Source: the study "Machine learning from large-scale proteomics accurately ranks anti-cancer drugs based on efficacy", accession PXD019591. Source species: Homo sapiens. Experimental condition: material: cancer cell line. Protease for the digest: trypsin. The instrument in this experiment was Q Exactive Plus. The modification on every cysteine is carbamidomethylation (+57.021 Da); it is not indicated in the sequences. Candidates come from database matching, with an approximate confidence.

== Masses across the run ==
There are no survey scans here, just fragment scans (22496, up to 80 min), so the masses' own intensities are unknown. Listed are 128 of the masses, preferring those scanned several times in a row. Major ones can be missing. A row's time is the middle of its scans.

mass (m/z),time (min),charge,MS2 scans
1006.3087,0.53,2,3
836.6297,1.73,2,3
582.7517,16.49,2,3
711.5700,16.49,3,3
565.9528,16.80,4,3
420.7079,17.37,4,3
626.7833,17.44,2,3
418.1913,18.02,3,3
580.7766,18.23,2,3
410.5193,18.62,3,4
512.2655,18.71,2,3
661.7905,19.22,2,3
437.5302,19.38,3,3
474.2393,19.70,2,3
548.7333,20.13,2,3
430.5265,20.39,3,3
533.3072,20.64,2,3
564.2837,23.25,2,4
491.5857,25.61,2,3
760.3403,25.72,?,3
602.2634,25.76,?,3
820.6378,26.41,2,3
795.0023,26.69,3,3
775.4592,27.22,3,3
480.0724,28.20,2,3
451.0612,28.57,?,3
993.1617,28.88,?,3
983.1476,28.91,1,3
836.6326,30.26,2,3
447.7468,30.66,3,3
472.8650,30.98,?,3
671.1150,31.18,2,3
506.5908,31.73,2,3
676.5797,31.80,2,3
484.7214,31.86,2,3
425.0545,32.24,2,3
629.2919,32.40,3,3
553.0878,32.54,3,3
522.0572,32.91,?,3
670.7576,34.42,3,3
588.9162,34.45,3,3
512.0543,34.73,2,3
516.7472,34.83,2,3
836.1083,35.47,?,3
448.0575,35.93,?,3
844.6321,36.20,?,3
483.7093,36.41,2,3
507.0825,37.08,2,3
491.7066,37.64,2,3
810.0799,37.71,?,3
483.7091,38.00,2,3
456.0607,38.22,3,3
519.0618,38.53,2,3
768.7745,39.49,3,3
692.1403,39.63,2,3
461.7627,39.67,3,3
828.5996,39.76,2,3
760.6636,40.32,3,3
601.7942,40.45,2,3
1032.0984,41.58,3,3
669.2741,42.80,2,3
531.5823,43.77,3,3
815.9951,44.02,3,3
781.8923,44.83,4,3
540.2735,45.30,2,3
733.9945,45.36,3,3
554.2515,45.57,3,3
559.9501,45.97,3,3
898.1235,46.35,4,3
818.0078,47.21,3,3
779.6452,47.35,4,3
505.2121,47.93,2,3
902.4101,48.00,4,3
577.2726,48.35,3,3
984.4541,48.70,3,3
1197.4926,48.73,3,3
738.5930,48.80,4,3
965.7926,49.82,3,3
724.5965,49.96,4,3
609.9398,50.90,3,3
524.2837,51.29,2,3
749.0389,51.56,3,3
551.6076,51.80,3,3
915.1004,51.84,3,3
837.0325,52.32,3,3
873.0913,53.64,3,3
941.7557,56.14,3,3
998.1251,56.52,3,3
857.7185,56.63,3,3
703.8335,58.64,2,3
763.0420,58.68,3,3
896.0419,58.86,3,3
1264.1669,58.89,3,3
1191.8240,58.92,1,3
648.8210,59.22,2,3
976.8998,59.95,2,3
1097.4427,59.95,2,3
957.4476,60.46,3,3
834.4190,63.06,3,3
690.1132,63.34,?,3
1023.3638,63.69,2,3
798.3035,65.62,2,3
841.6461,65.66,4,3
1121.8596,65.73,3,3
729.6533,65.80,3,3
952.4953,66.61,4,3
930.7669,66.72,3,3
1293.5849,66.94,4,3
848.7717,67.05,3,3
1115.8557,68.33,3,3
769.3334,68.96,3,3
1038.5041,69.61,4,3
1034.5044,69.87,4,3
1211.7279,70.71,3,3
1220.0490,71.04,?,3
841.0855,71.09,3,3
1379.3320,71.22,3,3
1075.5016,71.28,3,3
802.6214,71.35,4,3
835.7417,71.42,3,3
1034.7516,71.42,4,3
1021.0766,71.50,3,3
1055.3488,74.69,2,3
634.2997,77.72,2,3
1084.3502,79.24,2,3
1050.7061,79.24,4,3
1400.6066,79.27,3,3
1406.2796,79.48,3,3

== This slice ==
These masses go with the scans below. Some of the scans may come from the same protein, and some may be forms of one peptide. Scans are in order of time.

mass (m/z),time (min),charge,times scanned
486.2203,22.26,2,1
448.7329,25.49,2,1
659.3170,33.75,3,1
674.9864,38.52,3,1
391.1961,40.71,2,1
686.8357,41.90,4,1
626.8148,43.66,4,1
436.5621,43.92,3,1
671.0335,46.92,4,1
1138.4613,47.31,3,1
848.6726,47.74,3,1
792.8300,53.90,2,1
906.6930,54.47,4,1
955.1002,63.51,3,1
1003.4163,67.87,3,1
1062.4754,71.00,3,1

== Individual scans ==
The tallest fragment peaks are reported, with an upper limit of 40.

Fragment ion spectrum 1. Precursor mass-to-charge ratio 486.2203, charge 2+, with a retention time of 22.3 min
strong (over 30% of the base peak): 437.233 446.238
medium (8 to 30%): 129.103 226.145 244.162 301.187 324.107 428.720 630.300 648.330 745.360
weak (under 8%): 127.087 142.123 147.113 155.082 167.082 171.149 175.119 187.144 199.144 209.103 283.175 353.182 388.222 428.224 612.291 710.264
Proposed peptide: RS[Phospho]PYSGPK
Match probability: 99%
Interpreted peaks:
y1	147.113
y2	244.162
y3	301.187
y4	388.222
y6	648.330
b2	324.107
y1-H2O	129.103
y3-H2O	283.175
b6-H3PO4	630.300
b6-H2O	710.264
p-H3PO4++	437.233
internal-GP-CO	127.087
internal-GP	155.082

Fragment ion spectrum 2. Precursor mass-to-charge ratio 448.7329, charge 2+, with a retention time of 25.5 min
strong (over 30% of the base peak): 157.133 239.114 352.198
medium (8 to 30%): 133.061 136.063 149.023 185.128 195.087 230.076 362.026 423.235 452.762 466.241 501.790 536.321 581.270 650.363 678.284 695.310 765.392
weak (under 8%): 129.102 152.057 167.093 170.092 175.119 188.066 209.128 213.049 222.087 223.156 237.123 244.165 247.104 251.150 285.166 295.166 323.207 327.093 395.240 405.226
Proposed peptide: unidentified

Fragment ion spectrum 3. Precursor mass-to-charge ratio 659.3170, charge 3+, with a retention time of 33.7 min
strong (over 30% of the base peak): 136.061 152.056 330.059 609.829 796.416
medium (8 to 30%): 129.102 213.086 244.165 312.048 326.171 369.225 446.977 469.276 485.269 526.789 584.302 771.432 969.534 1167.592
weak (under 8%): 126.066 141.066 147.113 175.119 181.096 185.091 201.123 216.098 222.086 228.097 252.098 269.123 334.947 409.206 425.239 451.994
Proposed peptide: ASQPDLVDT[Phospho]PTSSKPQPK
Match probability: 90%
Interpreted peaks:
y1	147.113
y2	244.165
y4	469.276
y7	771.432
y9	969.534
y9++	485.269
y1-H2O	129.102
y10-H3PO4++	526.789
y11-H3PO4	1167.592
y11-H3PO4++	584.302
y15-H3PO4++	796.416
b2-H2O	141.066
b3-H2O	269.123
internal-PDL	326.171
internal-PDLV	425.239

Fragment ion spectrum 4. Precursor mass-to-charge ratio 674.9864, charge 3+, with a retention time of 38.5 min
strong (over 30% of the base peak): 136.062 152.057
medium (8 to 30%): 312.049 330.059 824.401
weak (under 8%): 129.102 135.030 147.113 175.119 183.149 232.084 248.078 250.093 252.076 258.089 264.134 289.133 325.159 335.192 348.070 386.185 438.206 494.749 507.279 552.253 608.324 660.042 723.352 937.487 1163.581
Proposed peptide: IPCKS[Phospho]PPPELTDTATSTK
Match probability: 90%
Interpreted peaks:
y1	147.113
y3	335.192
y5	507.279
y6	608.324
y7	723.352
y8	824.401
y9	937.487
y11	1163.581
y1-H2O	129.102
b9-H3PO4++	494.749
a2	183.149

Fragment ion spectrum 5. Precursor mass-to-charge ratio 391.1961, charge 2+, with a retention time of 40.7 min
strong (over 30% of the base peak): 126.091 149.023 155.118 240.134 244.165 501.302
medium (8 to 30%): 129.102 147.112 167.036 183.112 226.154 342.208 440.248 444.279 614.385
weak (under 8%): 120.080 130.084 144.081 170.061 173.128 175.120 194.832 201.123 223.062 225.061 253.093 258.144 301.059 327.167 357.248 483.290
Proposed peptide: S[Phospho]LGSLPK
Match probability: 99%
Interpreted peaks:
y1	147.112
y2	244.165
y3	357.248
y4	444.279
y5	501.302
y6	614.385
y1-H2O	129.102
y1-NH3	130.084
y2-H2O	226.154
y5-H2O	483.290
b2-H3PO4	183.112
b3-H3PO4	240.134
b4-H3PO4	327.167
b5-H3PO4	440.248
a2	253.093
p-H3PO4++	342.208
internal-SL-CO	173.128
internal-SL	201.123
internal-LGS	258.144

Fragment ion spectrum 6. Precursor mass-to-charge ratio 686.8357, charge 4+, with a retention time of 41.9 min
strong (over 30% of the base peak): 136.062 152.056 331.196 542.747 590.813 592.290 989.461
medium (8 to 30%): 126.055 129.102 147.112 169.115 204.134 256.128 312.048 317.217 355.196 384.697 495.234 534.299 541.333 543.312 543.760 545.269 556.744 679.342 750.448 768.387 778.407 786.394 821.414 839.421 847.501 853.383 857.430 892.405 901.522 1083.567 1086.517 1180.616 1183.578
Proposed peptide: KPVGEVHSQFSTGHANS[Phospho]PCTIIIGK
Match probability: 30%
Not ruled out: KPVGEVHS[Phospho]QFSTGHANSPCTIIIGK, 20%; KPVGEVHSQFS[Phospho]TGHANSPCTIIIGK, 5%
Interpreted peaks for the leading candidate:
y1	147.112
y2	204.134
y3	317.217
y8	901.522
y1-H2O	129.102

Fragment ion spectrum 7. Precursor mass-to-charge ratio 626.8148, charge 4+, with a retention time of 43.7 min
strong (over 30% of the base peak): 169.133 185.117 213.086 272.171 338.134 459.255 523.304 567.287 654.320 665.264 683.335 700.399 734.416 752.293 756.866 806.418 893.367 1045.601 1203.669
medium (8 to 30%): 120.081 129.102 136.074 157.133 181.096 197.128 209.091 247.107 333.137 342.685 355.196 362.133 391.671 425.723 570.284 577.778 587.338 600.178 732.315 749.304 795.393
Proposed peptide: IACRS[Phospho]PQPDPVGTPTIFKPQSK
Match probability: 90%
Interpreted peaks:
y4	459.255
y6	734.416
y9	1045.601
y9++	523.304
y11	1203.669
y13++	700.399
b7	893.367
y1-H2O	129.102
b5-H3PO4	570.284
b7-H3PO4	795.393
a2	157.133
internal-PVGT	355.196
Imm-F	120.081

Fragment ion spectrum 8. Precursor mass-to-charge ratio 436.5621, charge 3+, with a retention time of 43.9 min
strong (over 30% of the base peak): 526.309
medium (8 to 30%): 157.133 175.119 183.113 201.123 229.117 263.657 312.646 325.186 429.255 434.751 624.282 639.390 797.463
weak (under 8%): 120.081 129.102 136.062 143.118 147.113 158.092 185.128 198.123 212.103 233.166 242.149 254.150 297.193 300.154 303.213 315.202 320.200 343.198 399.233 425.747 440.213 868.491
Proposed peptide: LDLAGTLPGS[Phospho]KR
Match probability: 99%
Interpreted peaks:
y1	175.119
y2	303.213
y5	624.282
y5++	312.646
b2	229.117
y1-NH3	158.092
y4-H3PO4	429.255
y5-H3PO4	526.309
y5-H3PO4++	263.657
y6-H3PO4	639.390
y6-H3PO4++	320.200
y8-H3PO4	797.463
y8-H3PO4++	399.233
y9-H3PO4	868.491
y9-H3PO4++	434.751
a2	201.123
internal-LA-CO	157.133
internal-LA	185.128
internal-LAG	242.149
internal-DLA	300.154
internal-LAGT	343.198

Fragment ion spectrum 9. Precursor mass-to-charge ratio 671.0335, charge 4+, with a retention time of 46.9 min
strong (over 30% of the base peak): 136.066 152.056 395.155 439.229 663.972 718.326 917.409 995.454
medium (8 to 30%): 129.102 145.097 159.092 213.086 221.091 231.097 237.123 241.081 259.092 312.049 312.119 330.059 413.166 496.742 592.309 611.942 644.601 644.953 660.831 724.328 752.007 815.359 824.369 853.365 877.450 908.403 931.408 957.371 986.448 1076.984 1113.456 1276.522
Proposed peptide: EEATYGVWAERDS[Phospho]DDERPSFGGK
Match probability: 90%
Interpreted peaks:
y6	592.309
y8	877.450
y8++	439.229
y9++	496.742
y16+++	644.601
b2	259.092
y1-H2O	129.102
y13-H3PO4++	724.328
y15-H3PO4++	824.369
y16-H3PO4++	917.409
y18-H3PO4++	995.454
y19-H3PO4++	1076.984
b2-H2O	241.081
b3-H2O	312.119
b4-H2O	413.166
a2	231.097
internal-YG	221.091
Imm-W	159.092

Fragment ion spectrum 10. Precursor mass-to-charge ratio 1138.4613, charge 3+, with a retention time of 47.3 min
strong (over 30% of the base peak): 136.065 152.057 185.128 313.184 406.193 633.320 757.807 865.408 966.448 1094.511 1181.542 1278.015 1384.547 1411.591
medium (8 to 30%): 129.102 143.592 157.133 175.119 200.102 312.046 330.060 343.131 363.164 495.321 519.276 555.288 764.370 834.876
Proposed peptide: LAQYADVT[Phospho]DEEDEADEKDDSGATTMNIGSDK
Match probability: 90%
Interpreted peaks:
y4	406.193
y5	519.276
y6	633.320
y7	764.370
y8	865.408
y9	966.448
y11	1094.511
y12	1181.542
y14	1411.591
y16++	834.876
b2	185.128
b3	313.184
y1-H2O	129.102
y24-H3PO4++	1278.015
a2	157.133
internal-AQ	200.102
internal-AQY	363.164

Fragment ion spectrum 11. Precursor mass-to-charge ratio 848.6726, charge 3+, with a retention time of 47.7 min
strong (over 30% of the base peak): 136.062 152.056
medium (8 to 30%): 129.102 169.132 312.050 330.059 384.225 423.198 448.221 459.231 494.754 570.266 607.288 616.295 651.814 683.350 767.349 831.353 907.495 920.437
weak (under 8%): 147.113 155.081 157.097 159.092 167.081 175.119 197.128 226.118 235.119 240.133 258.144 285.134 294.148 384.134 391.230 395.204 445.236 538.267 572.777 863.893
Proposed peptide: DGLHFLPHASS[Phospho]SAQSPCGS[Phospho]PGM[Oxidation]K
Match probability: 60%
Not ruled out: DGLHFLPHASSS[Phospho]AQSPCGS[Phospho]PGM[Oxidation]K, 15%; DGLHFLPHASS[Phospho]SAQS[Phospho]PCGSPGM[Oxidation]K, 10%; DGLHFLPHAS[Phospho]SSAQSPCGS[Phospho]PGM[Oxidation]K, 5%
Interpreted peaks for the leading candidate:
y1	147.113
y2	294.148
y4	448.221
b4	423.198
b5	570.266
b6	683.350
b8++	459.231
b9++	494.754
b10++	538.267
y1-H2O	129.102
y4-CH4SO	384.225
y8-H3PO4	831.353
b11-H3PO4++	572.777
b12-H3PO4++	616.295
b13-H3PO4++	651.814
a3	258.144
a4	395.204

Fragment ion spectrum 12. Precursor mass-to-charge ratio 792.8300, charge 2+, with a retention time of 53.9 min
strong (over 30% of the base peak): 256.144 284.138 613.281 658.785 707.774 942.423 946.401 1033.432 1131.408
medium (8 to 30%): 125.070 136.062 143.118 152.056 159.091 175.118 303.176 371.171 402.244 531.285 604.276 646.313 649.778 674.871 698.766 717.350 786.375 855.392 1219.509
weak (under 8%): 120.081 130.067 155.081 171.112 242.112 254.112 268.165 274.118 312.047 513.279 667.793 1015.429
Proposed peptide: GLPWSCS[Phospho]ADEVQR
Match probability: 98%
Interpreted peaks:
y1	175.118
y2	303.176
y3	402.244
y4	531.285
y5	646.313
y6	717.350
y9	1131.408
y11++	707.774
b2	171.112
b3	268.165
y4-H2O	513.279
y7-H3PO4	786.375
y8-H3PO4	946.401
y9-H3PO4	1033.432
y10-H3PO4	1219.509
y11-H3PO4++	658.785
y11-H2O++	698.766
a2	143.118
internal-PW-CO	256.144
internal-WS	274.118
internal-PW	284.138
internal-PWS	371.171
Imm-W	159.091

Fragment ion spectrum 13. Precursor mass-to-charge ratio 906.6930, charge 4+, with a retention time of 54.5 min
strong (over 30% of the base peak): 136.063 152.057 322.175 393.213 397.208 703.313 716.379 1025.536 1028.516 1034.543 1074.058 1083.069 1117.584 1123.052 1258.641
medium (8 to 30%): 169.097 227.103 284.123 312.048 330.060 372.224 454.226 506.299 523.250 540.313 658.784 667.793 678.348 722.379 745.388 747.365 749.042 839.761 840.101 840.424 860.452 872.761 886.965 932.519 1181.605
Proposed peptide: [Gln->pyro-Glu]-QLPALDGSLMGPESPPAQEEEAPVS[Phospho]PHKKPAPQK
Match probability: 65%
Not ruled out: [Gln->pyro-Glu]-QLPALDGSLMGPES[Phospho]PPAQEEEAPVSPHKKPAPQK, 20%
Interpreted peaks for the leading candidate:
y3	372.224
y5	540.313
y20++	1123.052
y20+++	749.042
b3	322.175
b4	393.213
b5	506.299
b7	678.348
y19-H3PO4++	1025.536
y20-H3PO4++	1074.058
y21-H3PO4++	1117.584
b8-H2O	747.365
b9-H2O	860.452
internal-PA	169.097
internal-PE	227.103
internal-GPE	284.123
internal-PALD	397.208
internal-PALDG	454.226
internal-PPAQE	523.250

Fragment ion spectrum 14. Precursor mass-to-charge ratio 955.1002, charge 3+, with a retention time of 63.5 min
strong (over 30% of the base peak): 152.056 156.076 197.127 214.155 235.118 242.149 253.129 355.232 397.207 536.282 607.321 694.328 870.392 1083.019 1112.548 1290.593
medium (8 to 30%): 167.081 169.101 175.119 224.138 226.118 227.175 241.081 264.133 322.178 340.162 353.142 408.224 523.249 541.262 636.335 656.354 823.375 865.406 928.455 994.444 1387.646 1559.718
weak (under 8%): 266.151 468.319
Proposed peptide: QLPALDGSLMGPES[Phospho]PPAQEEEAPVSPH
Match probability: 65%
Not ruled out: QLPALDGS[Phospho]LMGPESPPAQEEEAPVSPH, 25%
Interpreted peaks for the leading candidate:
y1	156.076
y2	253.129
y3	340.162
y5	536.282
y6	607.321
y8	865.406
y9	994.444
y12	1290.593
y13	1387.646
y13++	694.328
b2	242.149
y2-H2O	235.118
y17-H3PO4++	870.392
b2-H2O	224.138
b3-NH3	322.178
a2	214.155
internal-PV	197.127
internal-PPA	266.151
internal-PALD	397.207
internal-PPAQE	523.249
internal-PALDGS	541.262

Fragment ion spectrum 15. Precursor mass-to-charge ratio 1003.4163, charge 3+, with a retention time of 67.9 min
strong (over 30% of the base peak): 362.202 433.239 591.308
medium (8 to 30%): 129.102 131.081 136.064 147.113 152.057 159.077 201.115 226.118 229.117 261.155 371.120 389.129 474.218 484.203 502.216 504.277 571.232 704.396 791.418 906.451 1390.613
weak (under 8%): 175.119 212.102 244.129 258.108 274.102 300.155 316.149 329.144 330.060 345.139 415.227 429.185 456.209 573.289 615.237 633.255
Proposed peptide: SADDLMSIDLAEQMANDS[Phospho]DDSISAATNK
Match probability: 95%
Interpreted peaks:
y1	147.113
y2	261.155
y2++	131.081
y3	362.202
y4	433.239
y5	504.277
y6	591.308
y7	704.396
y8	791.418
y9	906.451
b2	159.077
b3	274.102
b4	389.129
b5	502.216
b6	633.255
y1-H2O	129.102
y2-NH3	244.129
y4-H2O	415.227
y14-H3PO4	1390.613
b4-H2O	371.120
b5-H2O	484.203
b6-H2O	615.237
a5	474.218
internal-DL	229.117
internal-EQ	258.108
internal-DLA	300.155
internal-SID	316.149
internal-AEQ	329.144

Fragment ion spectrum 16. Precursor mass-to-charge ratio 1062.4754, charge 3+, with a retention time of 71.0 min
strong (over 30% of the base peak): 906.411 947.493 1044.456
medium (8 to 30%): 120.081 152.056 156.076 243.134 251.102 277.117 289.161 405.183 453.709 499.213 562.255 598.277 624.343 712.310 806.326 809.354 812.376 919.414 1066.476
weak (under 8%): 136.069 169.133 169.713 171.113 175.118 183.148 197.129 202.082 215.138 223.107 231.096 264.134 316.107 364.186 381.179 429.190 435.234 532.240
Proposed peptide: SYIEGYVPSQADVAVFEAVSS[Phospho]PPPADLCH
Match probability: 55%
Not ruled out: SYIEGYVPSQADVAVFEAVS[Phospho]SPPPADLCH, 30%
Interpreted peaks for the leading candidate:
y1	156.076
y2	316.107
y3	429.190
y6	712.310
y7	809.354
y7++	405.183
y8	906.411
y8++	453.709
b2	251.102
b3	364.186
b7	812.376
b5-H2O	532.240
a2	223.107
internal-VP-CO	169.133
internal-VA	171.113
internal-VP	197.129
internal-IE-CO	215.138
internal-IE	243.134
internal-FE	277.117
internal-PPAD	381.179
internal-PSQAD	499.213
internal-PSQADV	598.277
Imm-F	120.081

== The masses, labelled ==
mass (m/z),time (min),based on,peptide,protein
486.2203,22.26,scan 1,RS[Phospho]PYSGPK,RBM39
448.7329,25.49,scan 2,no label,-
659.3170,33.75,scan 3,ASQPDLVDT[Phospho]PTSSKPQPK,MKI67
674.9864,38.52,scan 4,IPCKS[Phospho]PPPELTDTATSTK,MKI67
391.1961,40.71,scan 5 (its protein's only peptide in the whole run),S[Phospho]LGSLPK,ELOA (rests on one peptide)
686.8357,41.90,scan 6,KPVGEVHSQFSTGHANS[Phospho]PCTIIIGK (only a guess),"MKI67, if the peptide is right"
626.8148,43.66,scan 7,IACRS[Phospho]PQPDPVGTPTIFKPQSK,MKI67
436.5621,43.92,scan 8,LDLAGTLPGS[Phospho]KR,MKI67
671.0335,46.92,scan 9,EEATYGVWAERDS[Phospho]DDERPSFGGK,TFIP11
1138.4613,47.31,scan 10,LAQYADVT[Phospho]DEEDEADEKDDSGATTMNIGSDK,CCDC43
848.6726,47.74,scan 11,DGLHFLPHASS[Phospho]SAQSPCGS[Phospho]PGM[Oxidation]K (site uncertain),CCDC88A
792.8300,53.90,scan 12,GLPWSCS[Phospho]ADEVQR,HNRNPH1
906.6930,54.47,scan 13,[Gln->pyro-Glu]-QLPALDGSLMGPESPPAQEEEAPVS[Phospho]PHKKPAPQK (site uncertain),KRI1
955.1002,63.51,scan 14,QLPALDGSLMGPES[Phospho]PPAQEEEAPVSPH (site uncertain),KRI1
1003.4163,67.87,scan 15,SADDLMSIDLAEQMANDS[Phospho]DDSISAATNK,MRE11
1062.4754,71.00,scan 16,SYIEGYVPSQADVAVFEAVSS[Phospho]PPPADLCH (site uncertain),EEF1B2

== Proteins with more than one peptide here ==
- Scans 3, 4, 7 and 8: 4 peptides of Proliferation marker protein Ki-67 (MKI67, P46013). These scans cover residues 1198-1209, 1739-1756, 2219-2240 and 2584-2601 of its 3256 residues. Scan 6 may belong here too.
- Scans 13 and 14: 2 peptides of Protein KRI1 homolog (KRI1, Q8N9T8). These scans cover residues 615-648 of its 703 residues.